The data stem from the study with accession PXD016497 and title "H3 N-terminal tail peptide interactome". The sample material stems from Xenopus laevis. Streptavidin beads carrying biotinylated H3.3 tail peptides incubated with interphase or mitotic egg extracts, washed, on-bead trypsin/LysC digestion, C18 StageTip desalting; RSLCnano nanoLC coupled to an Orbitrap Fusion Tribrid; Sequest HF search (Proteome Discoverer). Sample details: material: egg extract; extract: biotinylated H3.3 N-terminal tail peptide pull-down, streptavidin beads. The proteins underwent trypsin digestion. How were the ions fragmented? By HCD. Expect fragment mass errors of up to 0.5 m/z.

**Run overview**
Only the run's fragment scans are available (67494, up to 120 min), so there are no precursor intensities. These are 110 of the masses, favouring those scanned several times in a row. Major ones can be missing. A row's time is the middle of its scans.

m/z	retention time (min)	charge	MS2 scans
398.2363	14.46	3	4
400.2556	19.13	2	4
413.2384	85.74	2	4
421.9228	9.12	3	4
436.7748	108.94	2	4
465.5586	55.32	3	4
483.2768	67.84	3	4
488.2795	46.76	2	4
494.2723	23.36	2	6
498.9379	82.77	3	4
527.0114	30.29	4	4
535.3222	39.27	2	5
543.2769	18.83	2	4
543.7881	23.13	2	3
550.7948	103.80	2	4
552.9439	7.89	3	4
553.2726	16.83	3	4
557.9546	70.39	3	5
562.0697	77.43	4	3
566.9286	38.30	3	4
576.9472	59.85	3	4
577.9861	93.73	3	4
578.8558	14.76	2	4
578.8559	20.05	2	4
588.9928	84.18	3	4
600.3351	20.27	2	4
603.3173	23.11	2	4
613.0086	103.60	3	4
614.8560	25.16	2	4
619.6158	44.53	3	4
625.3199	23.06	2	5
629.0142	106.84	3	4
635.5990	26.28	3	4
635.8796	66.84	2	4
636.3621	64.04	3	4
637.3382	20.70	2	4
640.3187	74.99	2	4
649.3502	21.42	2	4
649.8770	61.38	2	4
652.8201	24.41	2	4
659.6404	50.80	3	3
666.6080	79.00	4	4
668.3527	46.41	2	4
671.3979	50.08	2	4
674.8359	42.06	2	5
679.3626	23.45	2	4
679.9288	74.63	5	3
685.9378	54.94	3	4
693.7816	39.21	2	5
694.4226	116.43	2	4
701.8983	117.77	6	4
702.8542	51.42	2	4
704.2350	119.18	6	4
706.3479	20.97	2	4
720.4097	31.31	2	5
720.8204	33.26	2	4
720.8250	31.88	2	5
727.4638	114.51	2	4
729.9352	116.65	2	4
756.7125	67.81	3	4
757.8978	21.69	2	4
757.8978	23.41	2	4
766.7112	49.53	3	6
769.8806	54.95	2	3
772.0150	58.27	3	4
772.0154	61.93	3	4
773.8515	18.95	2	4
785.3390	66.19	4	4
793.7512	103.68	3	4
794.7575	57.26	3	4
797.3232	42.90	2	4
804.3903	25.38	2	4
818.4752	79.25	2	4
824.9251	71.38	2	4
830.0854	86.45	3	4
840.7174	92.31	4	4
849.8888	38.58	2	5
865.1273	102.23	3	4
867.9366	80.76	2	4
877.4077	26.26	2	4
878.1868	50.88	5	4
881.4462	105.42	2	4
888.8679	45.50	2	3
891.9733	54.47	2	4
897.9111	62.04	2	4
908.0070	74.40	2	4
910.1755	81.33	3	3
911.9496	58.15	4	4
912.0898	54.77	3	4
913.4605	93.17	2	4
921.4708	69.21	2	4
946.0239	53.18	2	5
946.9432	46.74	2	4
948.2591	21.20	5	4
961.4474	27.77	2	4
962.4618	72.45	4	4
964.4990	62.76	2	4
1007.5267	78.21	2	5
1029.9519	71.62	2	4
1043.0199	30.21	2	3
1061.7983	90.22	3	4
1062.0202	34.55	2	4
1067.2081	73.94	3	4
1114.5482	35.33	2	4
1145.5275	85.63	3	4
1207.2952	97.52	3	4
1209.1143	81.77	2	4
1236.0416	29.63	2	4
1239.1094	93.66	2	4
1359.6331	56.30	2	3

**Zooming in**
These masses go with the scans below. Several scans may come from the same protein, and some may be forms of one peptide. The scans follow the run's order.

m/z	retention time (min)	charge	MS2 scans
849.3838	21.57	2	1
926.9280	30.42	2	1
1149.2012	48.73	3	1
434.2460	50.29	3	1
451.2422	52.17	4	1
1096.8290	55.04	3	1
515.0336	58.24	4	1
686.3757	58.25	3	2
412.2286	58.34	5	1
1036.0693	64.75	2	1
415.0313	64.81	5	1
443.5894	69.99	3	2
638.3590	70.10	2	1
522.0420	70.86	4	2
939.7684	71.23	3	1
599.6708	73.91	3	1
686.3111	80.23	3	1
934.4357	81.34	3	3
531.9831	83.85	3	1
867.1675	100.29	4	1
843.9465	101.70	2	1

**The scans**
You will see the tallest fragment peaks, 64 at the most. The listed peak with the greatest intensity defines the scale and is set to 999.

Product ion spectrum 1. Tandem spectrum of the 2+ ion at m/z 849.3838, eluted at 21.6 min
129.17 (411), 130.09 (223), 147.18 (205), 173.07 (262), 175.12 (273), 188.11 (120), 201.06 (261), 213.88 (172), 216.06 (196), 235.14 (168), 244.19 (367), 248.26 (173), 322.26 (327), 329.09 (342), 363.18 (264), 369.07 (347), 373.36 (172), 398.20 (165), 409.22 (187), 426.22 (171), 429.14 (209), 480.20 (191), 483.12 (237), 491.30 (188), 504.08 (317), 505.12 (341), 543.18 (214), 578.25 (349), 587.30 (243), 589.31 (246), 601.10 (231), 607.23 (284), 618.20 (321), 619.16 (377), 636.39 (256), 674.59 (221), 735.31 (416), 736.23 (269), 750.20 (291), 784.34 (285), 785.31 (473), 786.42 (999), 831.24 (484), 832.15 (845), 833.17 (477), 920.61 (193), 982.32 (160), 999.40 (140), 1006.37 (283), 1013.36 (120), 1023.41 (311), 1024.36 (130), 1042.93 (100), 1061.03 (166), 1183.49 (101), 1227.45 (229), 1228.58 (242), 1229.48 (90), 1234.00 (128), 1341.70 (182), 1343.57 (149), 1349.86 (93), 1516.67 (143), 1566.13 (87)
What it could be: {"AGDINGFQSTESNETK": 0.99}
Source protein: LOC100037223 protein (arhgap18.L, A2VDD1)
Fragment ions:
129.17 411 b2
130.09 223 none
147.18 205 y1
173.07 262 none
175.12 273 none
188.11 120 none
201.06 261 none
213.88 172 none
216.06 196 a3
235.14 168 none
244.19 367 b3
248.26 173 y2
322.26 327 none
329.09 342 none
363.18 264 none
369.07 347 none
373.36 172 none
398.20 165 none
409.22 187 none
426.22 171 none
429.14 209 none
480.20 191 none
483.12 237 none
491.30 188 y4
504.08 317 none
505.12 341 none
543.18 214 none
578.25 349 y5
587.30 243 none
589.31 246 none
601.10 231 none
607.23 284 none
618.20 321 none
619.16 377 none
636.39 256 none
674.59 221 none
735.31 416 none
736.23 269 none
750.20 291 none
784.34 285 none
785.31 473 y14++ or b8-H2O
786.42 999 b8-NH3
831.24 484 none
832.15 845 none
833.17 477 none
920.61 193 none
982.32 160 none
999.40 140 none
1006.37 283 y9-NH3
1013.36 120 none
1023.41 311 y9
1024.36 130 y9 isotope
1042.93 100 none
1061.03 166 none
1183.49 101 none
1227.45 229 y11
1228.58 242 none
1229.48 90 none
1234.00 128 none
1341.70 182 y12
1343.57 149 none
1349.86 93 none
1516.67 143 none
1566.13 87 none

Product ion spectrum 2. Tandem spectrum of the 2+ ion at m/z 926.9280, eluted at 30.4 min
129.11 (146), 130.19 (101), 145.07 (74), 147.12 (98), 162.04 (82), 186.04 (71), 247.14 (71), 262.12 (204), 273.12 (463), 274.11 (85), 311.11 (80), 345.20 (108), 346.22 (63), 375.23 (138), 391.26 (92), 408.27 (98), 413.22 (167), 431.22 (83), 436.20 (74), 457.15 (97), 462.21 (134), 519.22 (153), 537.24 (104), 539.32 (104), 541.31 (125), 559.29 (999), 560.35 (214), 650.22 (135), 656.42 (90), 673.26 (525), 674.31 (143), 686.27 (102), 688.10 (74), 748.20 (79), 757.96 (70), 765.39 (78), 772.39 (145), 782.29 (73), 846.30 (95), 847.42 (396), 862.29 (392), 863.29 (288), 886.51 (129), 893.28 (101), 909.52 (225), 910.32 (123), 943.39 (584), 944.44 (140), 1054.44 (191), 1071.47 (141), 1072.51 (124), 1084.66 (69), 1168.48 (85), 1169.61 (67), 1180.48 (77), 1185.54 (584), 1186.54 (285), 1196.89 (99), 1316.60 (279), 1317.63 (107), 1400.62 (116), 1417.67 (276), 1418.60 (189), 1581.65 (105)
What it could be: {"SGQYTMNQGNVNPSLDK": 0.99}
Source protein: LOC100037223 protein (arhgap18.L, A2VDD1)
Fragment ions:
129.11 146 y1-H2O
130.19 101 none
145.07 74 b2
147.12 98 y1
162.04 82 none
186.04 71 none
247.14 71 none
262.12 204 y2
273.12 463 b3
274.11 85 none
311.11 80 none
345.20 108 none
346.22 63 none
375.23 138 y3
391.26 92 none
408.27 98 none
413.22 167 none
431.22 83 none
436.20 74 b4
457.15 97 none
462.21 134 y4
519.22 153 b5-H2O
537.24 104 b5
539.32 104 none
541.31 125 y5-H2O
559.29 999 y5
560.35 214 y5 isotope
650.22 135 b6-H2O
656.42 90 none
673.26 525 y6
674.31 143 y6 isotope
686.27 102 none
688.10 74 none
748.20 79 none
757.96 70 none
765.39 78 b7-NH3
772.39 145 y7
782.29 73 b7
846.30 95 none
847.42 396 none
862.29 392 none
863.29 288 none
886.51 129 y8
893.28 101 b8-NH3
909.52 225 none
910.32 123 none
943.39 584 y9
944.44 140 y9 isotope
1054.44 191 y10-NH3
1071.47 141 y10
1072.51 124 none
1084.66 69 none
1168.48 85 y11-NH3
1169.61 67 y11-NH3 isotope
1180.48 77 b11
1185.54 584 y11
1186.54 285 y11 isotope
1196.89 99 none
1316.60 279 y12
1317.63 107 y12 isotope
1400.62 116 y13-NH3
1417.67 276 y13
1418.60 189 y13 isotope
1581.65 105 none

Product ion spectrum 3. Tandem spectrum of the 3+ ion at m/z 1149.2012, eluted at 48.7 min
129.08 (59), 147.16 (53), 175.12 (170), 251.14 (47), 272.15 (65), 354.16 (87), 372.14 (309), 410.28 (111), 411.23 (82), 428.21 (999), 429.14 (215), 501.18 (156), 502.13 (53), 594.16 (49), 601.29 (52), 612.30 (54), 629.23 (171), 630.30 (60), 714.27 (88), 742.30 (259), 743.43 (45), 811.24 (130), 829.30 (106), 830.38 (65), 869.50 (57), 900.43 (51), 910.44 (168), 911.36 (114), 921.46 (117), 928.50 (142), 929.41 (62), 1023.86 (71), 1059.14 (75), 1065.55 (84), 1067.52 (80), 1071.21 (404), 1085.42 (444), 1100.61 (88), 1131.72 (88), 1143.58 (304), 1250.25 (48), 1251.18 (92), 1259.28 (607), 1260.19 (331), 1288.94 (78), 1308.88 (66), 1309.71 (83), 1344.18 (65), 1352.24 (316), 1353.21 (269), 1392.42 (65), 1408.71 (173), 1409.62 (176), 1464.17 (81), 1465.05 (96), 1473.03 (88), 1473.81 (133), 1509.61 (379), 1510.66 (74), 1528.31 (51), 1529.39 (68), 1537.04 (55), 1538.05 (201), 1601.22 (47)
What it could be: {"AYHEQLSVPEITNACFEYSNQM[Oxidation]VKCDPRR at M+1": 0.90}
Source protein: Tubulin alpha chain (XELAEV_18017872mg, A0A974HTA2)
Fragment ions:
129.08 59 none
147.16 53 none
175.12 170 y1
251.14 47 b4++
272.15 65 y4++
354.16 87 b3-H2O
372.14 309 b3
410.28 111 y3-H2O
411.23 82 none
428.21 999 y3
429.14 215 y3 isotope
501.18 156 b4
502.13 53 b4 isotope
594.16 49 none
601.29 52 a5
612.30 54 b5-NH3
629.23 171 b5
630.30 60 b5 isotope
714.27 88 a6
742.30 259 b6
743.43 45 b6 isotope
811.24 130 none
829.30 106 b7
830.38 65 b7 isotope
869.50 57 none
900.43 51 a8
910.44 168 b8-H2O
911.36 114 none
921.46 117 none
928.50 142 b8
929.41 62 b8 isotope
1023.86 71 none
1059.14 75 none
1065.55 84 none
1067.52 80 none
1071.21 404 y27+++
1085.42 444 none
1100.61 88 none
1131.72 88 none
1143.58 304 none
1250.25 48 y21-H2O++
1251.18 92 none
1259.28 607 y21++
1260.19 331 none
1288.94 78 none
1308.88 66 y22++
1309.71 83 none
1344.18 65 none
1352.24 316 y23++
1353.21 269 none
1392.42 65 none
1408.71 173 y24++
1409.62 176 none
1464.17 81 y25-NH3++ or y25-H2O++
1465.05 96 none
1473.03 88 y25++
1473.81 133 none
1509.61 379 b26++
1510.66 74 none
1528.31 51 y26-H2O++
1529.39 68 none
1537.04 55 y26++
1538.05 201 none
1601.22 47 none

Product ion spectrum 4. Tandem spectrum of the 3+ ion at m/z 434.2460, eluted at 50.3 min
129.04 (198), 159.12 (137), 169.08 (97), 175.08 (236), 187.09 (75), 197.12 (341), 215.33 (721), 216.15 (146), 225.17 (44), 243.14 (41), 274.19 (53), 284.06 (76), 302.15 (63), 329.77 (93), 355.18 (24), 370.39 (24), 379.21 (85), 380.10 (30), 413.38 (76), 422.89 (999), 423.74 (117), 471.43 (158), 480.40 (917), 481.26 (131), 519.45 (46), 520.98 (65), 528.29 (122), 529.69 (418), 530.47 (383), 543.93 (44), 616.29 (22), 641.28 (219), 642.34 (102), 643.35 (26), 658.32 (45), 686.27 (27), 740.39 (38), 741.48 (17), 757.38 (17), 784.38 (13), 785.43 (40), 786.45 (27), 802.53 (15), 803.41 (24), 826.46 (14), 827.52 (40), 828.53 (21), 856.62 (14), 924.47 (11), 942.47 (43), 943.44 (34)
What it could be: {"EIVDSVLDRVR": 0.99}
Source protein: a variant or close relative of Tubulin alpha chain (XELAEV_18017872mg, A0A974HTA2)
Fragment ions:
129.04 198 none
159.12 137 none
169.08 97 none
175.08 236 y1
187.09 75 none
197.12 341 none
215.33 721 a2
216.15 146 none
225.17 44 b2-H2O
243.14 41 b2
274.19 53 y2
284.06 76 none
302.15 63 none
329.77 93 y5++
355.18 24 none
370.39 24 none
379.21 85 y6++ or b7++
380.10 30 none
413.38 76 none
422.89 999 y7++
423.74 117 none
471.43 158 y8-H2O++
480.40 917 y8++
481.26 131 none
519.45 46 none
520.98 65 y9-H2O++
528.29 122 y4-NH3
529.69 418 y9++
530.47 383 none
543.93 44 none
616.29 22 none
641.28 219 y5-NH3
642.34 102 y5-NH3 isotope
643.35 26 none
658.32 45 y5
686.27 27 none
740.39 38 none
741.48 17 none
757.38 17 y6
784.38 13 none
785.43 40 none
786.45 27 none
802.53 15 none
803.41 24 none
826.46 14 none
827.52 40 y7-NH3
828.53 21 y7-NH3 isotope
856.62 14 none
924.47 11 none
942.47 43 y8-NH3
943.44 34 y8-NH3 isotope

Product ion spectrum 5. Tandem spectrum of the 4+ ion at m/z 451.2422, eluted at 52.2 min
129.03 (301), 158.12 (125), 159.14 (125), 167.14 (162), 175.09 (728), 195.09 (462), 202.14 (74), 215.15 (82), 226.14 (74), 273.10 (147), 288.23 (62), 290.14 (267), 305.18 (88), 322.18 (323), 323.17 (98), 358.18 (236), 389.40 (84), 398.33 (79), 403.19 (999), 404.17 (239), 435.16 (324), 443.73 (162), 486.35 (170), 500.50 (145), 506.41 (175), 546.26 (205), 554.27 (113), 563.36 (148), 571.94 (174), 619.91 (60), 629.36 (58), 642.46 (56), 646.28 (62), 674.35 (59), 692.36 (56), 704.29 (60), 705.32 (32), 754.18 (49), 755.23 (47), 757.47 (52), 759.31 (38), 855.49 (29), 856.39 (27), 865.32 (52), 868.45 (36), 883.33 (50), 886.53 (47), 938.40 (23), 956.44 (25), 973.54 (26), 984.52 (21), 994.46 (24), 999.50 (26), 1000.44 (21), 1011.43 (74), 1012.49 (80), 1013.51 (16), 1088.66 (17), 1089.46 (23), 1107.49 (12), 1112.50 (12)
What it could be: {"GHYTIGKEIVDSVLDR": 0.99}
Source protein: a variant or close relative of Tubulin alpha chain (XELAEV_18017872mg, A0A974HTA2)
Fragment ions:
129.03 301 none
158.12 125 y1-NH3
159.14 125 none
167.14 162 a2
175.09 728 y1
195.09 462 b2
202.14 74 y3++
215.15 82 none
226.14 74 none
273.10 147 y2-NH3
288.23 62 none
290.14 267 y2
305.18 88 none
322.18 323 none
323.17 98 none
358.18 236 b3
389.40 84 none
398.33 79 none
403.19 999 y3
404.17 239 y3 isotope
435.16 324 b8-H2O++ or b8-NH3++
443.73 162 b8++
486.35 170 none
500.50 145 b9++
506.41 175 none
546.26 205 none
554.27 113 b5-H2O
563.36 148 none
571.94 174 none
619.91 60 none
629.36 58 b6
642.46 56 none
646.28 62 none
674.35 59 none
692.36 56 none
704.29 60 y6
705.32 32 y6 isotope
754.18 49 none
755.23 47 none
757.47 52 b7
759.31 38 none
855.49 29 none
856.39 27 none
865.32 52 none
868.45 36 b8-H2O
883.33 50 none
886.53 47 b8
938.40 23 none
956.44 25 none
973.54 26 none
984.52 21 none
994.46 24 none
999.50 26 b9
1000.44 21 b9 isotope
1011.43 74 none
1012.49 80 none
1013.51 16 none
1088.66 17 none
1089.46 23 none
1107.49 12 none
1112.50 12 none

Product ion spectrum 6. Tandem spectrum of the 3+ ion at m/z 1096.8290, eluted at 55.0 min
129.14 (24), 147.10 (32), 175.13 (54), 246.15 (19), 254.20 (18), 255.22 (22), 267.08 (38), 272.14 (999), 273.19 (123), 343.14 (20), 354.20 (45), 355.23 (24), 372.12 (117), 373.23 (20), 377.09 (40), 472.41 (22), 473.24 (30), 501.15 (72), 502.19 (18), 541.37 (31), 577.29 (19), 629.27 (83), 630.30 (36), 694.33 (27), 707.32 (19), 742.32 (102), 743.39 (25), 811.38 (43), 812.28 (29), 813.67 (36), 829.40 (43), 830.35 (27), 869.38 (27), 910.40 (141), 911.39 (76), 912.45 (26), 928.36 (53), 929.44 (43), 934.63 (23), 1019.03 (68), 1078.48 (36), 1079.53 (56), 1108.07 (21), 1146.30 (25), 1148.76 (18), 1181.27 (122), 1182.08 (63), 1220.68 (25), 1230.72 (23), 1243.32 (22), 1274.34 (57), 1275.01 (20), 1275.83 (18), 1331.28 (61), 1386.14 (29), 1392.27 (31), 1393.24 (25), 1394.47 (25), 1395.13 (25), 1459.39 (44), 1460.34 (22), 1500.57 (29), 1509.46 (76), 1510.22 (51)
What it could be: {"AYHEQLSVPEITNACFEYSNQM[Oxidation]VKCDPR": 0.90}
Source protein: Tubulin alpha chain (XELAEV_18017872mg, A0A974HTA2)
Fragment ions:
129.14 24 none
147.10 32 none
175.13 54 y1
246.15 19 none
254.20 18 none
255.22 22 none
267.08 38 none
272.14 999 y2
273.19 123 none
343.14 20 none
354.20 45 b3-H2O
355.23 24 none
372.12 117 b3
373.23 20 b3 isotope
377.09 40 none
472.41 22 none
473.24 30 none
501.15 72 b4
502.19 18 b4 isotope
541.37 31 none
577.29 19 none
629.27 83 b5
630.30 36 b5 isotope
694.33 27 none
707.32 19 none
742.32 102 b6
743.39 25 none
811.38 43 b7-H2O
812.28 29 none
813.67 36 none
829.40 43 b7
830.35 27 b7 isotope
869.38 27 none
910.40 141 b8-H2O
911.39 76 none
912.45 26 none
928.36 53 b8
929.44 43 none
934.63 23 none
1019.03 68 none
1078.48 36 none
1079.53 56 none
1108.07 21 none
1146.30 25 none
1148.76 18 none
1181.27 122 y20++
1182.08 63 none
1220.68 25 none
1230.72 23 y21++
1243.32 22 none
1274.34 57 none
1275.01 20 none
1275.83 18 none
1331.28 61 none
1386.14 29 none
1392.27 31 none
1393.24 25 none
1394.47 25 none
1395.13 25 y24++
1459.39 44 none
1460.34 22 none
1500.57 29 none
1509.46 76 none
1510.22 51 none

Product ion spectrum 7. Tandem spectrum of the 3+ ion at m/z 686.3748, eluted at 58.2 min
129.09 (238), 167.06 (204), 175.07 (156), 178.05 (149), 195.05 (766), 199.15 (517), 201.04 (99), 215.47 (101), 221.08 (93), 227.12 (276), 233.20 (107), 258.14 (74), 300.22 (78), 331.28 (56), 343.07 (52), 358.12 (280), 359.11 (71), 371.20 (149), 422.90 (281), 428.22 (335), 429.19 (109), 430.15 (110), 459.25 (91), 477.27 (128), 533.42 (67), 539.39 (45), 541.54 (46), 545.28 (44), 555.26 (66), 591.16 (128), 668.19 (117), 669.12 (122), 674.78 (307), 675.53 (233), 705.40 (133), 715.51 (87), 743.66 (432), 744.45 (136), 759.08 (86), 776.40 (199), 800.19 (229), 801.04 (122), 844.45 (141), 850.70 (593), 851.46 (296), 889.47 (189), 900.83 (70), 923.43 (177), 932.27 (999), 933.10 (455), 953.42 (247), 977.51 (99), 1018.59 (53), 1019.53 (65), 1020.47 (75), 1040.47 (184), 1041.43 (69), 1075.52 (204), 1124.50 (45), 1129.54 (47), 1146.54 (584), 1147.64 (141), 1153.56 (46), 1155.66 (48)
Compared with scan 5, this peptide measures about 255.16 Da heavier. Shared peaks include scan 5's b2, b3 and y1. Shifted by that mass: that scan's y2 to 545.28 (y4 here).
What it could be: {"GHYTIGKEIVDSVLDRVR": 0.90}
Source protein: a variant or close relative of Tubulin alpha chain (XELAEV_18017872mg, A0A974HTA2)
Fragment ions:
129.09 238 none
167.06 204 a2
175.07 156 y1
178.05 149 none
195.05 766 b2
199.15 517 none
201.04 99 none
215.47 101 none
221.08 93 none
227.12 276 none
233.20 107 none
258.14 74 none
300.22 78 none
331.28 56 none
343.07 52 none
358.12 280 b3
359.11 71 b3 isotope
371.20 149 none
422.90 281 y7++
428.22 335 none
429.19 109 none
430.15 110 y3
459.25 91 b4
477.27 128 y12+++
533.42 67 none
539.39 45 none
541.54 46 none
545.28 44 y4
555.26 66 none
591.16 128 none
668.19 117 none
669.12 122 none
674.78 307 none
675.53 233 none
705.40 133 none
715.51 87 none
743.66 432 y13++
744.45 136 none
759.08 86 none
776.40 199 none
800.19 229 y14++
801.04 122 none
844.45 141 y7
850.70 593 y15++
851.46 296 none
889.47 189 none
900.83 70 none
923.43 177 none
932.27 999 y16++
933.10 455 none
953.42 247 none
977.51 99 none
1018.59 53 none
1019.53 65 none
1020.47 75 none
1040.47 184 none
1041.43 69 none
1075.52 204 none
1124.50 45 none
1129.54 47 none
1146.54 584 none
1147.64 141 none
1153.56 46 y10-H2O
1155.66 48 none

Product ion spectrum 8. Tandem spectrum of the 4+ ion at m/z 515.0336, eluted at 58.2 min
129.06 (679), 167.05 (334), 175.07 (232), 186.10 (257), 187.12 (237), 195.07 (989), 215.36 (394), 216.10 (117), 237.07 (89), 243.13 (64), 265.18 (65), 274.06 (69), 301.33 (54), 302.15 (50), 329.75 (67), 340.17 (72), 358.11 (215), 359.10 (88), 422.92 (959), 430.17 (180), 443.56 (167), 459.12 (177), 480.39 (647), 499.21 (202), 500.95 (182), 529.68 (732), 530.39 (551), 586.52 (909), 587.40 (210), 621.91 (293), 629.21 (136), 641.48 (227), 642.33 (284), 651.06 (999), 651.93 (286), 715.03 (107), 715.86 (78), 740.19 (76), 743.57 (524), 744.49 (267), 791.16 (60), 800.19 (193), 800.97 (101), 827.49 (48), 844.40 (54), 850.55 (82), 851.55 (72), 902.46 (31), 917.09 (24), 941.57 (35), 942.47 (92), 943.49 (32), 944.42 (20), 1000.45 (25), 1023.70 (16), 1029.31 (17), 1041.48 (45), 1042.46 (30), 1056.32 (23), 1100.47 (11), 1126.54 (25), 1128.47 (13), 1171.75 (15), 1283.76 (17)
The same neutral mass as scan 7, at another charge and at about the same time. Recurring here: that scan's b4, y1, y3, y7, y7++, y13++, y14++ and y15++.
What it could be: {"GHYTIGKEIVDSVLDRVR": 0.99}
Source protein: a variant or close relative of Tubulin alpha chain (XELAEV_18017872mg, A0A974HTA2)
Fragment ions:
129.06 679 none
167.05 334 a2
175.07 232 y1
186.10 257 none
187.12 237 none
195.07 989 b2
215.36 394 none
216.10 117 y3++
237.07 89 none
243.13 64 none
265.18 65 none
274.06 69 y2
301.33 54 none
302.15 50 none
329.75 67 y5++
340.17 72 b3-H2O
358.11 215 b3
359.10 88 none
422.92 959 y7++
430.17 180 y3
443.56 167 b8++
459.12 177 b4
480.39 647 y8++
499.21 202 none
500.95 182 none
529.68 732 y9++
530.39 551 none
586.52 909 y10++
587.40 210 none
621.91 293 y16+++
629.21 136 b6
641.48 227 none
642.33 284 none
651.06 999 y11++ or b12++
651.93 286 none
715.03 107 y12++
715.86 78 none
740.19 76 none
743.57 524 y13++
744.49 267 none
791.16 60 y14-H2O++
800.19 193 y14++
800.97 101 none
827.49 48 y7-NH3
844.40 54 y7
850.55 82 y15++
851.55 72 none
902.46 31 none
917.09 24 none
941.57 35 y8-H2O
942.47 92 y8-NH3 or b17++
943.49 32 none
944.42 20 none
1000.45 25 y17++
1023.70 16 none
1029.31 17 none
1041.48 45 y9-NH3
1042.46 30 y9-NH3 isotope
1056.32 23 none
1100.47 11 none
1126.54 25 none
1128.47 13 none
1171.75 15 y10
1283.76 17 none

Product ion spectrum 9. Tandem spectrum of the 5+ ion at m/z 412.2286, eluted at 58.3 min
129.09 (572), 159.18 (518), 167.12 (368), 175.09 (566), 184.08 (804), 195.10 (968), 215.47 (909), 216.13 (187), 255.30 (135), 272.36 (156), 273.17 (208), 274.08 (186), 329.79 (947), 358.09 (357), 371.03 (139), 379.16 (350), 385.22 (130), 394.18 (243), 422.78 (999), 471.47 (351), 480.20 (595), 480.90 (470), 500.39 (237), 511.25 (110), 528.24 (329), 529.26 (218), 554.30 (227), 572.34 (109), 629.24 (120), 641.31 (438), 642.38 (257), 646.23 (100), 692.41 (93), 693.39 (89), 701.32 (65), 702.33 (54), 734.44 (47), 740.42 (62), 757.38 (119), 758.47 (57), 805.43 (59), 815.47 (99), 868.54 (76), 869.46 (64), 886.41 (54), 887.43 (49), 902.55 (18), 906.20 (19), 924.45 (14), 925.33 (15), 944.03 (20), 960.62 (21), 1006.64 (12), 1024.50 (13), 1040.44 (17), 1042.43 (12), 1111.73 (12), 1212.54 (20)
Same neutral mass as scan 8, at another charge and at about the same time. The peaks in common include that scan's b2, b3, b6, y1, y3++, y5++, y7++ and y8++.
What it could be: {"GHYTIGKEIVDSVLDRVR": 0.99}
Source protein: a variant or close relative of Tubulin alpha chain (XELAEV_18017872mg, A0A974HTA2)
Fragment ions:
129.09 572 none
159.18 518 none
167.12 368 a2
175.09 566 y1
184.08 804 none
195.10 968 b2
215.47 909 none
216.13 187 y3++
255.30 135 none
272.36 156 none
273.17 208 y4++
274.08 186 none
329.79 947 y5++
358.09 357 b3
371.03 139 none
379.16 350 b7++ or y6++
385.22 130 none
394.18 243 none
422.78 999 y7++
471.47 351 none
480.20 595 y8++
480.90 470 none
500.39 237 b9++
511.25 110 none
528.24 329 none
529.26 218 none
554.30 227 b5-H2O
572.34 109 b5
629.24 120 b6
641.31 438 none
642.38 257 none
646.23 100 none
692.41 93 none
693.39 89 none
701.32 65 none
702.33 54 none
734.44 47 y13-H2O++
740.42 62 none
757.38 119 y6 or b7
758.47 57 none
805.43 59 b15-H2O++
815.47 99 none
868.54 76 b8-H2O
869.46 64 none
886.41 54 b8
887.43 49 none
902.55 18 none
906.20 19 none
924.45 14 none
925.33 15 none
944.03 20 none
960.62 21 none
1006.64 12 none
1024.50 13 none
1040.44 17 none
1042.43 12 none
1111.73 12 none
1212.54 20 none

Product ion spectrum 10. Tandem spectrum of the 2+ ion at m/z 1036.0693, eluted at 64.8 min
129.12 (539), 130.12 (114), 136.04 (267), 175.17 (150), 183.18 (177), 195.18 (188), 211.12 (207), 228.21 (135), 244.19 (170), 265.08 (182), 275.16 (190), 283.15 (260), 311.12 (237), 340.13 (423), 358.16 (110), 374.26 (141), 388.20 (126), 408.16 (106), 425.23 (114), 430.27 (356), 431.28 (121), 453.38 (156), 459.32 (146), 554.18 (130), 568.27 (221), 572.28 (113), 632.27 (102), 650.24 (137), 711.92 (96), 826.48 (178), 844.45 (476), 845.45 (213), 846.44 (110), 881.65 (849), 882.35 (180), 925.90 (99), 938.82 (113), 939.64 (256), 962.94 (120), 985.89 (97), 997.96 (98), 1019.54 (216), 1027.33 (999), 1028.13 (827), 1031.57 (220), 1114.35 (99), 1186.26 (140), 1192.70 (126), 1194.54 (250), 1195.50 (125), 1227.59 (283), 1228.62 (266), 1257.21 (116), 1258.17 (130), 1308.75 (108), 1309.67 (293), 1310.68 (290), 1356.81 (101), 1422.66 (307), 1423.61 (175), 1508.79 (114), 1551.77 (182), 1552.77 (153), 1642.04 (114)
What it could be: {"GHYTIGKELIDSVLDRVR": 0.90}
Source protein: Tubulin alpha chain (XELAEV_18017872mg, A0A974HTA2)
Fragment ions:
129.12 539 none
130.12 114 none
136.04 267 imm Y
175.17 150 y1
183.18 177 none
195.18 188 b2
211.12 207 none
228.21 135 none
244.19 170 none
265.08 182 none
275.16 190 none
283.15 260 none
311.12 237 none
340.13 423 b3-H2O
358.16 110 b3
374.26 141 none
388.20 126 none
408.16 106 none
425.23 114 none
430.27 356 y3
431.28 121 y3 isotope
453.38 156 none
459.32 146 b4
554.18 130 b5-H2O
568.27 221 none
572.28 113 b5
632.27 102 none
650.24 137 none
711.92 96 none
826.48 178 y7-H2O
844.45 476 y7
845.45 213 y7 isotope
846.44 110 none
881.65 849 none
882.35 180 none
925.90 99 none
938.82 113 none
939.64 256 none
962.94 120 none
985.89 97 none
997.96 98 none
1019.54 216 none
1027.33 999 prec-H2O++
1028.13 827 none
1031.57 220 none
1114.35 99 none
1186.26 140 none
1192.70 126 none
1194.54 250 none
1195.50 125 none
1227.59 283 b11
1228.62 266 b11 isotope
1257.21 116 none
1258.17 130 none
1308.75 108 none
1309.67 293 none
1310.68 290 none
1356.81 101 none
1422.66 307 none
1423.61 175 none
1508.79 114 b14-H2O
1551.77 182 none
1552.77 153 none
1642.04 114 none

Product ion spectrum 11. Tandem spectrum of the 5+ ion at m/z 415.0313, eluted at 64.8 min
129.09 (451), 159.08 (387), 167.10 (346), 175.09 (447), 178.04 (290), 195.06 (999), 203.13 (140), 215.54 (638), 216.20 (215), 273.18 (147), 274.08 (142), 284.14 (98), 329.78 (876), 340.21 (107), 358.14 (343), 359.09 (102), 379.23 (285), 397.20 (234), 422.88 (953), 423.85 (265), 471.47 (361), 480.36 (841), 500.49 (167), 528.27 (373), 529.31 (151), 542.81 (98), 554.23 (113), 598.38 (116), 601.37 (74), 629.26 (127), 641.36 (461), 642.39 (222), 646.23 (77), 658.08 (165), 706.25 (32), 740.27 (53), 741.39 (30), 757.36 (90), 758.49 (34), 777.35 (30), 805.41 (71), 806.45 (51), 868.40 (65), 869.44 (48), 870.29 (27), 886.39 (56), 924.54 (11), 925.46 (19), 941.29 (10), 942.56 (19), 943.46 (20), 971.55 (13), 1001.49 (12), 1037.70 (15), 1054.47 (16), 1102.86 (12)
Same neutral mass as scan 10, in a different charge state and at about the same time. Recurring here: that scan's b2, b3 and y1.
What it could be: {"GHYTIGKELIDSVLDRVR": 0.99}
Source protein: Tubulin alpha chain (XELAEV_18017872mg, A0A974HTA2)
Fragment ions:
129.09 451 none
159.08 387 none
167.10 346 a2
175.09 447 y1
178.04 290 b2-NH3
195.06 999 b2
203.13 140 none
215.54 638 y3++
216.20 215 none
273.18 147 y4++
274.08 142 none
284.14 98 none
329.78 876 y5++
340.21 107 b3-H2O
358.14 343 b3
359.09 102 b3 isotope
379.23 285 b7++ or y6++
397.20 234 none
422.88 953 y7++
423.85 265 none
471.47 361 none
480.36 841 y8++
500.49 167 b9++
528.27 373 none
529.31 151 none
542.81 98 none
554.23 113 b5-H2O
598.38 116 none
601.37 74 a6
629.26 127 b6
641.36 461 y5-NH3
642.39 222 y5-NH3 isotope
646.23 77 none
658.08 165 y11++ or b12++
706.25 32 none
740.27 53 none
741.39 30 none
757.36 90 b7 or y6
758.49 34 none
777.35 30 none
805.41 71 none
806.45 51 none
868.40 65 b8-H2O
869.44 48 none
870.29 27 none
886.39 56 b8
924.54 11 none
925.46 19 none
941.29 10 none
942.56 19 none
943.46 20 none
971.55 13 none
1001.49 12 none
1037.70 15 none
1054.47 16 none
1102.86 12 none

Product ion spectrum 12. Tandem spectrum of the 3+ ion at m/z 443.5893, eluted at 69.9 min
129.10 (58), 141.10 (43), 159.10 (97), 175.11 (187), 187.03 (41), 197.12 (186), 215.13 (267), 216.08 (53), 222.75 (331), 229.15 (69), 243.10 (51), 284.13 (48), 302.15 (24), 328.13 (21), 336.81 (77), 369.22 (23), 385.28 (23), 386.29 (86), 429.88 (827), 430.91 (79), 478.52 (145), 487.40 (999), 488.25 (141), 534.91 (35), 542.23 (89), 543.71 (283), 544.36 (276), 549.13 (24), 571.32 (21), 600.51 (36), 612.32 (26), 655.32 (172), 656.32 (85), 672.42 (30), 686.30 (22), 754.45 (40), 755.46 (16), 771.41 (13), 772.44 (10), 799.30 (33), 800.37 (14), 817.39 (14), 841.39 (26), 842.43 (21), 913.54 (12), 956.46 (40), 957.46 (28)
What it could be: {"ELIDSVLDRIR": 0.99}
Source protein: a variant or close relative of Tubulin alpha chain (XELAEV_18017872mg, A0A974HTA2)
Fragment ions:
129.10 58 none
141.10 43 none
159.10 97 none
175.11 187 y1
187.03 41 none
197.12 186 none
215.13 267 a2
216.08 53 none
222.75 331 y3++
229.15 69 none
243.10 51 b2
284.13 48 none
302.15 24 none
328.13 21 none
336.81 77 y5++
369.22 23 none
385.28 23 none
386.29 86 none
429.88 827 y7++
430.91 79 none
478.52 145 y8-H2O++
487.40 999 y8++
488.25 141 none
534.91 35 y9-H2O++
542.23 89 y4-NH3
543.71 283 y9++
544.36 276 none
549.13 24 none
571.32 21 none
600.51 36 y10++
612.32 26 none
655.32 172 y5-NH3
656.32 85 y5-NH3 isotope
672.42 30 y5
686.30 22 none
754.45 40 y6-NH3
755.46 16 y6-NH3 isotope
771.41 13 y6
772.44 10 none
799.30 33 none
800.37 14 none
817.39 14 none
841.39 26 none
842.43 21 none
913.54 12 none
956.46 40 none
957.46 28 none

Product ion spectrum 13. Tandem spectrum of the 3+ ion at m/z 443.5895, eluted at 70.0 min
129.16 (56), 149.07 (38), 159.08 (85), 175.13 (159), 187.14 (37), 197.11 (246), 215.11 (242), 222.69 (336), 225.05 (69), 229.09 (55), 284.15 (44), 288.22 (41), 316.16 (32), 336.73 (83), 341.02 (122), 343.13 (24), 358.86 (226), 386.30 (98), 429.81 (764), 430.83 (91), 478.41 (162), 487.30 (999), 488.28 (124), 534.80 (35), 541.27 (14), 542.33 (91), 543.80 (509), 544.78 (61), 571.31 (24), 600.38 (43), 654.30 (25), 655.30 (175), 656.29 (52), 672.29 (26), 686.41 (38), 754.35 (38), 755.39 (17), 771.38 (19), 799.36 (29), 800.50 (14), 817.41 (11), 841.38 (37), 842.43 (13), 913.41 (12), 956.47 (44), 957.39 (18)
The same precursor as scan 12 and at about the same time. Shared peaks include scan 12's y1, y3++, y5, y5++, y7++, y8++, y9++ and y10++.
What it could be: {"ELIDSVLDRIR": 0.99}
Source protein: a variant or close relative of Tubulin alpha chain (XELAEV_18017872mg, A0A974HTA2)
Fragment ions:
129.16 56 none
149.07 38 none
159.08 85 none
175.13 159 y1
187.14 37 none
197.11 246 none
215.11 242 a2
222.69 336 y3++
225.05 69 none
229.09 55 none
284.15 44 none
288.22 41 y2
316.16 32 none
336.73 83 y5++
341.02 122 none
343.13 24 none
358.86 226 none
386.30 98 none
429.81 764 y7++
430.83 91 none
478.41 162 y8-H2O++
487.30 999 y8++
488.28 124 none
534.80 35 y9-H2O++
541.27 14 none
542.33 91 y4-NH3
543.80 509 y9++
544.78 61 none
571.31 24 none
600.38 43 y10++
654.30 25 none
655.30 175 y5-NH3
656.29 52 y5-NH3 isotope
672.29 26 y5
686.41 38 none
754.35 38 none
755.39 17 none
771.38 19 none
799.36 29 none
800.50 14 none
817.41 11 none
841.38 37 none
842.43 13 none
913.41 12 none
956.47 44 none
957.39 18 none

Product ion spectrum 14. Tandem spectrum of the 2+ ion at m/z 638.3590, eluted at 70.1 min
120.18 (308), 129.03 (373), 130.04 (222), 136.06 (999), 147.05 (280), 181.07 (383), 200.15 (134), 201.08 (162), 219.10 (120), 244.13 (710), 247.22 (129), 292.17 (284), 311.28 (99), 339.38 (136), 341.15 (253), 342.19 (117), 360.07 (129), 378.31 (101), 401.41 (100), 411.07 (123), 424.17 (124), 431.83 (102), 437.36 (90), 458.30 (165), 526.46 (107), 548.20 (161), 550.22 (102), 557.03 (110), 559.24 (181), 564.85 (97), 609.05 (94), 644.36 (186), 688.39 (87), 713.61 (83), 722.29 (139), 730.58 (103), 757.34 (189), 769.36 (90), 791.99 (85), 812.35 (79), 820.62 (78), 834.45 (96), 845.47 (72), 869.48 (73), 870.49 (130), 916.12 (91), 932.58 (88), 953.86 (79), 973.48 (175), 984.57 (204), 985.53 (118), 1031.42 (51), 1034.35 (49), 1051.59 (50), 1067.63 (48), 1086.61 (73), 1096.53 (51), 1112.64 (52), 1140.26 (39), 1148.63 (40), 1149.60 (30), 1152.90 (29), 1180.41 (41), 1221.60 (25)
What it could be: {"YQNLLWTIPK": 0.99}
Source protein: LOC100037223 protein (arhgap18.L, A2VDD1)
Fragment ions:
120.18 308 none
129.03 373 y1-H2O
130.04 222 none
136.06 999 none
147.05 280 y1
181.07 383 none
200.15 134 none
201.08 162 none
219.10 120 none
244.13 710 y2
247.22 129 none
292.17 284 b2
311.28 99 none
339.38 136 none
341.15 253 none
342.19 117 none
360.07 129 none
378.31 101 none
401.41 100 none
411.07 123 none
424.17 124 none
431.83 102 none
437.36 90 none
458.30 165 y4
526.46 107 none
548.20 161 none
550.22 102 none
557.03 110 y9++
559.24 181 none
564.85 97 none
609.05 94 none
644.36 186 y5
688.39 87 none
713.61 83 none
722.29 139 none
730.58 103 none
757.34 189 y6
769.36 90 none
791.99 85 none
812.35 79 none
820.62 78 none
834.45 96 none
845.47 72 none
869.48 73 none
870.49 130 y7
916.12 91 none
932.58 88 none
953.86 79 none
973.48 175 none
984.57 204 y8
985.53 118 y8 isotope
1031.42 51 none
1034.35 49 none
1051.59 50 none
1067.63 48 none
1086.61 73 none
1096.53 51 none
1112.64 52 none
1140.26 39 none
1148.63 40 none
1149.60 30 none
1152.90 29 none
1180.41 41 none
1221.60 25 none

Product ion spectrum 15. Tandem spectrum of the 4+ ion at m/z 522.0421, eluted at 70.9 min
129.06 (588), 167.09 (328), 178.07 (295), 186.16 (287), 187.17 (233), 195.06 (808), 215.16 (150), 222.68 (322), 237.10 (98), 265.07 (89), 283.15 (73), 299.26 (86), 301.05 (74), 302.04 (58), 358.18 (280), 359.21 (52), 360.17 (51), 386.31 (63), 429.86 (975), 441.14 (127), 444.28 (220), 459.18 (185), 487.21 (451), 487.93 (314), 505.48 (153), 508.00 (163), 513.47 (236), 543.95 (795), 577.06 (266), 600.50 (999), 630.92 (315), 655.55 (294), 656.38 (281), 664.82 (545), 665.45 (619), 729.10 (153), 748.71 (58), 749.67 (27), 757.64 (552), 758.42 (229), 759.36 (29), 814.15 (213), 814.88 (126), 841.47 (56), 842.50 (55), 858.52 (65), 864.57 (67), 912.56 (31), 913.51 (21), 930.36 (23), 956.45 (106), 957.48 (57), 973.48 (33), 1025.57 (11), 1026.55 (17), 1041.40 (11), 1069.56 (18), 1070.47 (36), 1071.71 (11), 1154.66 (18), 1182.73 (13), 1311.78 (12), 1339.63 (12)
Against scan 13, this peptide measures about 756.39 Da heavier. The peaks in common include that scan's y3++, y7++, y8++, y9++ and y10++.
What it could be: {"GHYTIGKELIDSVLDRIR": 0.99}
Source protein: a variant or close relative of Tubulin alpha chain (XELAEV_18017872mg, A0A974HTA2)
Fragment ions:
129.06 588 none
167.09 328 a2
178.07 295 b2-NH3
186.16 287 none
187.17 233 none
195.06 808 b2
215.16 150 none
222.68 322 y3++
237.10 98 none
265.07 89 none
283.15 73 none
299.26 86 none
301.05 74 none
302.04 58 none
358.18 280 b3
359.21 52 b3 isotope
360.17 51 none
386.31 63 y6++
429.86 975 y7++
441.14 127 b4-H2O
444.28 220 y3
459.18 185 b4
487.21 451 y8++
487.93 314 none
505.48 153 y13+++
508.00 163 none
513.47 236 none
543.95 795 y9++
577.06 266 y15+++
600.50 999 y10++
630.92 315 y16+++
655.55 294 none
656.38 281 none
664.82 545 y11++
665.45 619 none
729.10 153 y12++
748.71 58 none
749.67 27 none
757.64 552 y13++
758.42 229 none
759.36 29 none
814.15 213 y14++
814.88 126 none
841.47 56 y7-NH3
842.50 55 none
858.52 65 y7
864.57 67 y15++
912.56 31 none
913.51 21 none
930.36 23 none
956.45 106 b17++ or y8-NH3
957.48 57 none
973.48 33 y8
1025.57 11 none
1026.55 17 none
1041.40 11 none
1069.56 18 none
1070.47 36 none
1071.71 11 none
1154.66 18 none
1182.73 13 none
1311.78 12 none
1339.63 12 none

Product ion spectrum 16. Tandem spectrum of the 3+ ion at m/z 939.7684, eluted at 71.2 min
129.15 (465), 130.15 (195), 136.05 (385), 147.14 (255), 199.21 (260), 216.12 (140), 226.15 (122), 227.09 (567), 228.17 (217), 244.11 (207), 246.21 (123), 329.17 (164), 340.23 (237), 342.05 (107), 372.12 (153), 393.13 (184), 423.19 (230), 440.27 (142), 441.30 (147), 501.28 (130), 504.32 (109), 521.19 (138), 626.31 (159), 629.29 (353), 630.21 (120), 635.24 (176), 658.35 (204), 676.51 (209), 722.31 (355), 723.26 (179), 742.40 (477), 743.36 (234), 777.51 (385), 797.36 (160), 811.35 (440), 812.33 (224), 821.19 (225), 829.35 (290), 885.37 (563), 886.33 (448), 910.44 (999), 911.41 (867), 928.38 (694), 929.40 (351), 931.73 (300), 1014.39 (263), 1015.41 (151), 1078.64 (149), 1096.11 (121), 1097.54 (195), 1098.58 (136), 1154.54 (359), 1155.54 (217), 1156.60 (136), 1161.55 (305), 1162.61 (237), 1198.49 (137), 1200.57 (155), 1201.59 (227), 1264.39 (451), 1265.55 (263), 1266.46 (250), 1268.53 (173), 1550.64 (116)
Relative to scan 6, the neutral mass is about 471.18 Da lighter. Shared peaks include scan 6's b3, b4, b5, b7 and b8.
What it could be: {"AYHEQLSVPEITNACFEYSNQM[Oxidation]VK": 0.99}
Source protein: Tubulin alpha chain (XELAEV_18017872mg, A0A974HTA2)
Fragment ions:
129.15 465 y1-H2O
130.15 195 none
136.05 385 imm Y
147.14 255 y1
199.21 260 none
216.12 140 none
226.15 122 none
227.09 567 none
228.17 217 none
244.11 207 none
246.21 123 y2
329.17 164 none
340.23 237 none
342.05 107 none
372.12 153 b3
393.13 184 y3
423.19 230 none
440.27 142 none
441.30 147 none
501.28 130 b4
504.32 109 y4-NH3 or b9-H2O++
521.19 138 y4
626.31 159 none
629.29 353 b5
630.21 120 b5 isotope
635.24 176 y5
658.35 204 none
676.51 209 none
722.31 355 y6
723.26 179 y6 isotope
742.40 477 none
743.36 234 none
777.51 385 b14++
797.36 160 none
811.35 440 b7-H2O
812.33 224 none
821.19 225 none
829.35 290 b7
885.37 563 y7
886.33 448 none
910.44 999 b8-H2O
911.41 867 none
928.38 694 b8
929.40 351 b8 isotope
931.73 300 none
1014.39 263 y8
1015.41 151 y8 isotope
1078.64 149 none
1096.11 121 none
1097.54 195 none
1098.58 136 none
1154.54 359 b10
1155.54 217 b10 isotope
1156.60 136 none
1161.55 305 y9
1162.61 237 y9 isotope
1198.49 137 none
1200.57 155 none
1201.59 227 none
1264.39 451 y10
1265.55 263 y10 isotope
1266.46 250 none
1268.53 173 none
1550.64 116 y13

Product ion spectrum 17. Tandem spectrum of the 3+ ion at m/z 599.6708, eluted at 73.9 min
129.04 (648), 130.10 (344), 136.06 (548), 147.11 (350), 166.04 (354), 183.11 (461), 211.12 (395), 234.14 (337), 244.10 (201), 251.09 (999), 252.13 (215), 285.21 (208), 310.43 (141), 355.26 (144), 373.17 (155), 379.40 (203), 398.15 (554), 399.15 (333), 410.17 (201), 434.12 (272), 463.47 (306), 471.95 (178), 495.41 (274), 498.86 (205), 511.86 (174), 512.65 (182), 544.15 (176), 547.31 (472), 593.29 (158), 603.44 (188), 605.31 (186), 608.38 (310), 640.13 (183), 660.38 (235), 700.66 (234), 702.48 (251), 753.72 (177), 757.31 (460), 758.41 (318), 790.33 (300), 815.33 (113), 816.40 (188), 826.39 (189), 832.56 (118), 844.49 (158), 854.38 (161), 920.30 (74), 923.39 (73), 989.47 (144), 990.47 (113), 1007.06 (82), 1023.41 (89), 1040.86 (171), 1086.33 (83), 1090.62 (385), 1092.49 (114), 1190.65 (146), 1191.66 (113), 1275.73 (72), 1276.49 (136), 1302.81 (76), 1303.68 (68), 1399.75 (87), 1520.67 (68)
What it could be: none found

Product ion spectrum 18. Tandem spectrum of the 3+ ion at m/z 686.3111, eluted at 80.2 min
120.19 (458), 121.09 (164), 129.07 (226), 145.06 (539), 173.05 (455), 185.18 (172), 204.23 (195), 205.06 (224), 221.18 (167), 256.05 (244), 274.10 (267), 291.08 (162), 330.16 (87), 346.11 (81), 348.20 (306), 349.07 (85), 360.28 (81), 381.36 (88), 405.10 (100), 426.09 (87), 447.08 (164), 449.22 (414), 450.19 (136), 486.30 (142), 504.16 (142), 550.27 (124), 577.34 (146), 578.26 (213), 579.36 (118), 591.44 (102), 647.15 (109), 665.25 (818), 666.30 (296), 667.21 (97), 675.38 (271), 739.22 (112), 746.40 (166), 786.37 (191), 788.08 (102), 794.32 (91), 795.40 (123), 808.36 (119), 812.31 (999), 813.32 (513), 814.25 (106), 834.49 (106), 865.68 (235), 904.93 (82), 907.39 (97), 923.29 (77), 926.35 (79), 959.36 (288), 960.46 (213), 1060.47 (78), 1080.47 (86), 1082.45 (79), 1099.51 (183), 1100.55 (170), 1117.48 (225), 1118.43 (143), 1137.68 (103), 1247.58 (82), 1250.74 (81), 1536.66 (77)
What it could be: {"TATMVDSSFGTFFSETGSGK": 0.99}
Source protein: a variant or close relative of Tubulin alpha chain (XELAEV_18017872mg, A0A974HTA2)
Fragment ions:
120.19 458 imm F
121.09 164 none
129.07 226 y1-H2O
145.06 539 a2
173.05 455 b2
185.18 172 none
204.23 195 y2
205.06 224 none
221.18 167 none
256.05 244 b3-H2O
274.10 267 b3
291.08 162 y3
330.16 87 y4-H2O
346.11 81 none
348.20 306 y4
349.07 85 none
360.28 81 none
381.36 88 none
405.10 100 b4
426.09 87 none
447.08 164 none
449.22 414 y5
450.19 136 y5 isotope
486.30 142 b5-H2O
504.16 142 b5
550.27 124 none
577.34 146 none
578.26 213 y6
579.36 118 none
591.44 102 none
647.15 109 none
665.25 818 y7
666.30 296 y7 isotope
667.21 97 none
675.38 271 none
739.22 112 none
746.40 166 none
786.37 191 none
788.08 102 none
794.32 91 y8-H2O
795.40 123 none
808.36 119 none
812.31 999 y8
813.32 513 y8 isotope
814.25 106 none
834.49 106 none
865.68 235 none
904.93 82 none
907.39 97 none
923.29 77 b9-NH3
926.35 79 none
959.36 288 y9
960.46 213 y9 isotope
1060.47 78 y10
1080.47 86 b11-H2O
1082.45 79 none
1099.51 183 y11-H2O
1100.55 170 none
1117.48 225 y11
1118.43 143 y11 isotope
1137.68 103 none
1247.58 82 none
1250.74 81 none
1536.66 77 y15-NH3

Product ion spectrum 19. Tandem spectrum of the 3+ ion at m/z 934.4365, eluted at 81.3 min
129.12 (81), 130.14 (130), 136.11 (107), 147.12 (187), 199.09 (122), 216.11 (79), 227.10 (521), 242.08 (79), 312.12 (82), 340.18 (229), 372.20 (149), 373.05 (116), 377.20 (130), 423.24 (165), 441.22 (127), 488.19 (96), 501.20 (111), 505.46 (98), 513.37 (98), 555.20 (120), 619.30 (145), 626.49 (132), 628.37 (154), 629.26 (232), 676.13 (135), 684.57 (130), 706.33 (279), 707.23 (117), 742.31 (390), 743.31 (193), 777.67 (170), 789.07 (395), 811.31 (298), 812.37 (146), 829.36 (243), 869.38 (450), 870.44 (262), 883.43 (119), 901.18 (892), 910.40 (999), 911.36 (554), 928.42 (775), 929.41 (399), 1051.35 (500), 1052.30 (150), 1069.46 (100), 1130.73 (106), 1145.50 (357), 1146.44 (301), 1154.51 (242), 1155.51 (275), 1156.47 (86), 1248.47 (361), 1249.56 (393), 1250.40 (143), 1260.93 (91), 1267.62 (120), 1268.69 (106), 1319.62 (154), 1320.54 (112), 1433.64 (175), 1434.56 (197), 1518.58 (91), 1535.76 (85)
Relative to scan 16, the neutral mass is about 16.00 Da lighter. The peaks in common include that scan's b3, b4, b5, b7, b10, b14++ and y1. Moved by the same mass: that scan's y3 to 377.20, y5 to 619.30, y6 to 706.33, y7 to 869.38, y9 to 1145.50.
What it could be: {"AYHEQLSVPEITNACFEYSNQMVK": 0.99}
Source protein: Tubulin alpha chain (XELAEV_18017872mg, A0A974HTA2)
Fragment ions:
129.12 81 y1-H2O
130.14 130 y1-NH3
136.11 107 imm Y
147.12 187 y1
199.09 122 none
216.11 79 none
227.10 521 none
242.08 79 b4-H2O++
312.12 82 none
340.18 229 none
372.20 149 b3
373.05 116 none
377.20 130 y3
423.24 165 none
441.22 127 none
488.19 96 y4-NH3
501.20 111 b4
505.46 98 none
513.37 98 b9++
555.20 120 none
619.30 145 y5
626.49 132 none
628.37 154 none
629.26 232 b5
676.13 135 none
684.57 130 none
706.33 279 y6
707.23 117 y6 isotope
742.31 390 b6
743.31 193 b6 isotope
777.67 170 b14++
789.07 395 none
811.31 298 b7-H2O
812.37 146 none
829.36 243 b7
869.38 450 y7
870.44 262 y7 isotope
883.43 119 none
901.18 892 none
910.40 999 b8-H2O
911.36 554 b8-H2O isotope
928.42 775 none
929.41 399 none
1051.35 500 none
1052.30 150 none
1069.46 100 none
1130.73 106 none
1145.50 357 y9
1146.44 301 y9 isotope
1154.51 242 b10
1155.51 275 none
1156.47 86 none
1248.47 361 y10
1249.56 393 b11-H2O
1250.40 143 b11-H2O isotope
1260.93 91 none
1267.62 120 b11
1268.69 106 b11 isotope
1319.62 154 y11
1320.54 112 y11 isotope
1433.64 175 y12
1434.56 197 none
1518.58 91 none
1535.76 85 b14-H2O

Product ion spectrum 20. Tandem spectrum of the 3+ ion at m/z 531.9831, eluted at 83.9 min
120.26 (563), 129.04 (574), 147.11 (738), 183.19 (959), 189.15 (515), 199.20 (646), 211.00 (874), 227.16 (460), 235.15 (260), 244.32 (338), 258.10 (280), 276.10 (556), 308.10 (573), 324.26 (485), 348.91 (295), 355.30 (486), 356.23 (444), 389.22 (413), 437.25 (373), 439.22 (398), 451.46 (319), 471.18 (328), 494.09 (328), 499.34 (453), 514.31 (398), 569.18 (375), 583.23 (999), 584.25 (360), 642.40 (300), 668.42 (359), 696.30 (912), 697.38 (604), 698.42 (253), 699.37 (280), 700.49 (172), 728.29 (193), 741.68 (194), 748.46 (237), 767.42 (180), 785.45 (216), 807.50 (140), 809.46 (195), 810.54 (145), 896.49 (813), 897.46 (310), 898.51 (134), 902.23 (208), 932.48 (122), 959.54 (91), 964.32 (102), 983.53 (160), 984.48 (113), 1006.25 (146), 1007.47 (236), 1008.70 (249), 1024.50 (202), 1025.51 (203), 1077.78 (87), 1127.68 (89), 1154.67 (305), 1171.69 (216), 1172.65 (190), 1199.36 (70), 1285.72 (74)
What it could be: {"VPLIFQSLIGHIEK": 0.99}
Source protein: LOC100037223 protein (arhgap18.L, A2VDD1)
Fragment ions:
120.26 563 none
129.04 574 y1-H2O
147.11 738 y1
183.19 959 none
189.15 515 none
199.20 646 none
211.00 874 none
227.16 460 none
235.15 260 none
244.32 338 none
258.10 280 y2-H2O
276.10 556 y2
308.10 573 none
324.26 485 none
348.91 295 y6++
355.30 486 none
356.23 444 none
389.22 413 y3
437.25 373 none
439.22 398 none
451.46 319 none
471.18 328 none
494.09 328 none
499.34 453 none
514.31 398 none
569.18 375 none
583.23 999 y5
584.25 360 y5 isotope
642.40 300 none
668.42 359 none
696.30 912 y6
697.38 604 none
698.42 253 none
699.37 280 y12++
700.49 172 none
728.29 193 none
741.68 194 none
748.46 237 none
767.42 180 b7-H2O
785.45 216 b7
807.50 140 none
809.46 195 y7
810.54 145 none
896.49 813 y8
897.46 310 y8 isotope
898.51 134 none
902.23 208 none
932.48 122 none
959.54 91 none
964.32 102 none
983.53 160 none
984.48 113 none
1006.25 146 none
1007.47 236 y9-NH3
1008.70 249 none
1024.50 202 y9
1025.51 203 none
1077.78 87 none
1127.68 89 none
1154.67 305 none
1171.69 216 y10
1172.65 190 y10 isotope
1199.36 70 none
1285.72 74 none

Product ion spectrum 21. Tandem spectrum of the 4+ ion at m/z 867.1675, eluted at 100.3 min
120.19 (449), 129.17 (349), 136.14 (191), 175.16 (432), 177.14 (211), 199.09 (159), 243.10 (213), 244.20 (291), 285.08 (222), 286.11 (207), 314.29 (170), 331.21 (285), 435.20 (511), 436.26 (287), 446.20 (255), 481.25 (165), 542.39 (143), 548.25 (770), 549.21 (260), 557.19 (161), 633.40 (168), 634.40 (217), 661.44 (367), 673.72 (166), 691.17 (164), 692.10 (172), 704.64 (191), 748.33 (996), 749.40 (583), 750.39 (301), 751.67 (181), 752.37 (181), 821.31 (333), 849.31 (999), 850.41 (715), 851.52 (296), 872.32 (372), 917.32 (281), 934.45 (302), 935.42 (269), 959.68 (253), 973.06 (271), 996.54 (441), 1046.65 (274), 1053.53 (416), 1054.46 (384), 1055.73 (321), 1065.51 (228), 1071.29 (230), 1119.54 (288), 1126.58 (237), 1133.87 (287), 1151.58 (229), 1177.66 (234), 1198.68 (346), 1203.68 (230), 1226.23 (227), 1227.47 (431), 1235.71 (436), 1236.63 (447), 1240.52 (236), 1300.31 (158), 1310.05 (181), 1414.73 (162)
What it could be: {"KMADQCSGLQGFLVFHSFGGGTGSGFTSLLMER": 0.99}
Source protein: Tubulin alpha chain (XELAEV_18017872mg, A0A974HTA2)
Fragment ions:
120.19 449 imm F
129.17 349 none
136.14 191 none
175.16 432 y1
177.14 211 none
199.09 159 none
243.10 213 b2-NH3
244.20 291 none
285.08 222 none
286.11 207 none
314.29 170 none
331.21 285 b3
435.20 511 y3
436.26 287 none
446.20 255 b4
481.25 165 none
542.39 143 none
548.25 770 y4
549.21 260 y4 isotope
557.19 161 b5-NH3
633.40 168 none
634.40 217 none
661.44 367 y5
673.72 166 none
691.17 164 none
692.10 172 none
704.64 191 b20+++
748.33 996 y6
749.40 583 y6 isotope
750.39 301 none
751.67 181 none
752.37 181 none
821.31 333 b8
849.31 999 y7
850.41 715 none
851.52 296 none
872.32 372 none
917.32 281 none
934.45 302 b9
935.42 269 none
959.68 253 none
973.06 271 none
996.54 441 y8
1046.65 274 none
1053.53 416 y9
1054.46 384 none
1055.73 321 none
1065.51 228 none
1071.29 230 none
1119.54 288 b11
1126.58 237 none
1133.87 287 none
1151.58 229 none
1177.66 234 none
1198.68 346 none
1203.68 230 none
1226.23 227 none
1227.47 431 none
1235.71 436 b25++
1236.63 447 none
1240.52 236 none
1300.31 158 b26-H2O++
1310.05 181 none
1414.73 162 none

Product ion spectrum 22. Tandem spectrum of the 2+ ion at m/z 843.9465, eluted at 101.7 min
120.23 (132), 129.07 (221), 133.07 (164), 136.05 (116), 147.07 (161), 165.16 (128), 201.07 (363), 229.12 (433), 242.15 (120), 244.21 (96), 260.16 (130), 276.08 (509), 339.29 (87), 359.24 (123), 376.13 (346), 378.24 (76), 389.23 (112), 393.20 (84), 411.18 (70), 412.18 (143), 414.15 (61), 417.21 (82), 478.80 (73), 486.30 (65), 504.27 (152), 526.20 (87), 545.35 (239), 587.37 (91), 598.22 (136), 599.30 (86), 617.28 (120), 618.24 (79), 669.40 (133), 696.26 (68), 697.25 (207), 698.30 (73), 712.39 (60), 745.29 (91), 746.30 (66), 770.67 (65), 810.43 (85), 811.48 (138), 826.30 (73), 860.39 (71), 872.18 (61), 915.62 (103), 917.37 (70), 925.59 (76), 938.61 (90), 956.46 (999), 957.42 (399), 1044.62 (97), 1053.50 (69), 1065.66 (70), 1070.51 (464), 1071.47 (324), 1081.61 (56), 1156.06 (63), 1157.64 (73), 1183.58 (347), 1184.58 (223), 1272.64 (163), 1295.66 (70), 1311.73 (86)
What it could be: {"DLFQLNPNAEWVIK": 0.99}
Source protein: LOC100037223 protein (arhgap18.L, A2VDD1)
Fragment ions:
120.23 132 imm F
129.07 221 y1-H2O
133.07 164 none
136.05 116 none
147.07 161 y1
165.16 128 none
201.07 363 a2
229.12 433 b2
242.15 120 y2-H2O
244.21 96 none
260.16 130 y2
276.08 509 none
339.29 87 none
359.24 123 y3
376.13 346 b3
378.24 76 none
389.23 112 none
393.20 84 none
411.18 70 none
412.18 143 none
414.15 61 none
417.21 82 none
478.80 73 y8++
486.30 65 b4-H2O
504.27 152 b4
526.20 87 none
545.35 239 y4
587.37 91 none
598.22 136 none
599.30 86 none
617.28 120 b5
618.24 79 none
669.40 133 none
696.26 68 none
697.25 207 none
698.30 73 none
712.39 60 none
745.29 91 y6
746.30 66 none
770.67 65 none
810.43 85 b7-H2O
811.48 138 none
826.30 73 none
860.39 71 none
872.18 61 none
915.62 103 none
917.37 70 none
925.59 76 none
938.61 90 none
956.46 999 y8
957.42 399 y8 isotope
1044.62 97 none
1053.50 69 y9-NH3
1065.66 70 none
1070.51 464 y9
1071.47 324 y9 isotope
1081.61 56 none
1156.06 63 none
1157.64 73 none
1183.58 347 y10
1184.58 223 y10 isotope
1272.64 163 none
1295.66 70 none
1311.73 86 y11

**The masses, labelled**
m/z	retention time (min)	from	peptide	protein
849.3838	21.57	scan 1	AGDINGFQSTESNETK	arhgap18.L
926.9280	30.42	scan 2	SGQYTMNQGNVNPSLDK	arhgap18.L
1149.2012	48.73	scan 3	AYHEQLSVPEITNACFEYSNQM[Oxidation]VKCDPRR at M+1	Tubulin alpha chain (A0A974HTA2)
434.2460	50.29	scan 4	EIVDSVLDRVR	a variant or close relative of Tubulin alpha chain (A0A974HTA2)
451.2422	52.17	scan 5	GHYTIGKEIVDSVLDR	a variant or close relative of Tubulin alpha chain (A0A974HTA2)
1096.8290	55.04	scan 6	AYHEQLSVPEITNACFEYSNQM[Oxidation]VKCDPR	Tubulin alpha chain (A0A974HTA2)
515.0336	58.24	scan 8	GHYTIGKEIVDSVLDRVR	a variant or close relative of Tubulin alpha chain (A0A974HTA2)
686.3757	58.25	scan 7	GHYTIGKEIVDSVLDRVR	a variant or close relative of Tubulin alpha chain (A0A974HTA2)
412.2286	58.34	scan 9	GHYTIGKEIVDSVLDRVR	a variant or close relative of Tubulin alpha chain (A0A974HTA2)
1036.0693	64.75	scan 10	GHYTIGKELIDSVLDRVR	Tubulin alpha chain (A0A974HTA2)
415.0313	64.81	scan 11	GHYTIGKELIDSVLDRVR	Tubulin alpha chain (A0A974HTA2)
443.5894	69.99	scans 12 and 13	ELIDSVLDRIR	a variant or close relative of Tubulin alpha chain (A0A974HTA2)
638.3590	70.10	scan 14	YQNLLWTIPK	arhgap18.L
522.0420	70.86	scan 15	GHYTIGKELIDSVLDRIR	a variant or close relative of Tubulin alpha chain (A0A974HTA2)
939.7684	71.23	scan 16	AYHEQLSVPEITNACFEYSNQM[Oxidation]VK	Tubulin alpha chain (A0A974HTA2)
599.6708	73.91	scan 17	not assigned	-
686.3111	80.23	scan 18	TATMVDSSFGTFFSETGSGK	a variant or close relative of Tubulin alpha chain (A0A974HTA2)
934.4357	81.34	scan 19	AYHEQLSVPEITNACFEYSNQMVK	Tubulin alpha chain (A0A974HTA2)
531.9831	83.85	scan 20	VPLIFQSLIGHIEK	arhgap18.L
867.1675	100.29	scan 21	KMADQCSGLQGFLVFHSFGGGTGSGFTSLLMER	Tubulin alpha chain (A0A974HTA2)
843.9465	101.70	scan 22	DLFQLNPNAEWVIK	arhgap18.L

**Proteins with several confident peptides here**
- Scans 1, 2, 14, 20 and 22: 5 peptides of LOC100037223 protein (arhgap18.L, A2VDD1). These scans cover residues 41-57, 182-197, 337-350, 516-525 and 644-657 of its 662 residues.
- Scans 3, 4, 5, 6, 7, 8, 9, 10, 11, 12, 13, 15, 16, 18, 19 and 21: 11 peptides of Tubulin alpha chain (XELAEV_18017872mg, A0A974HTA2) or of its close relatives.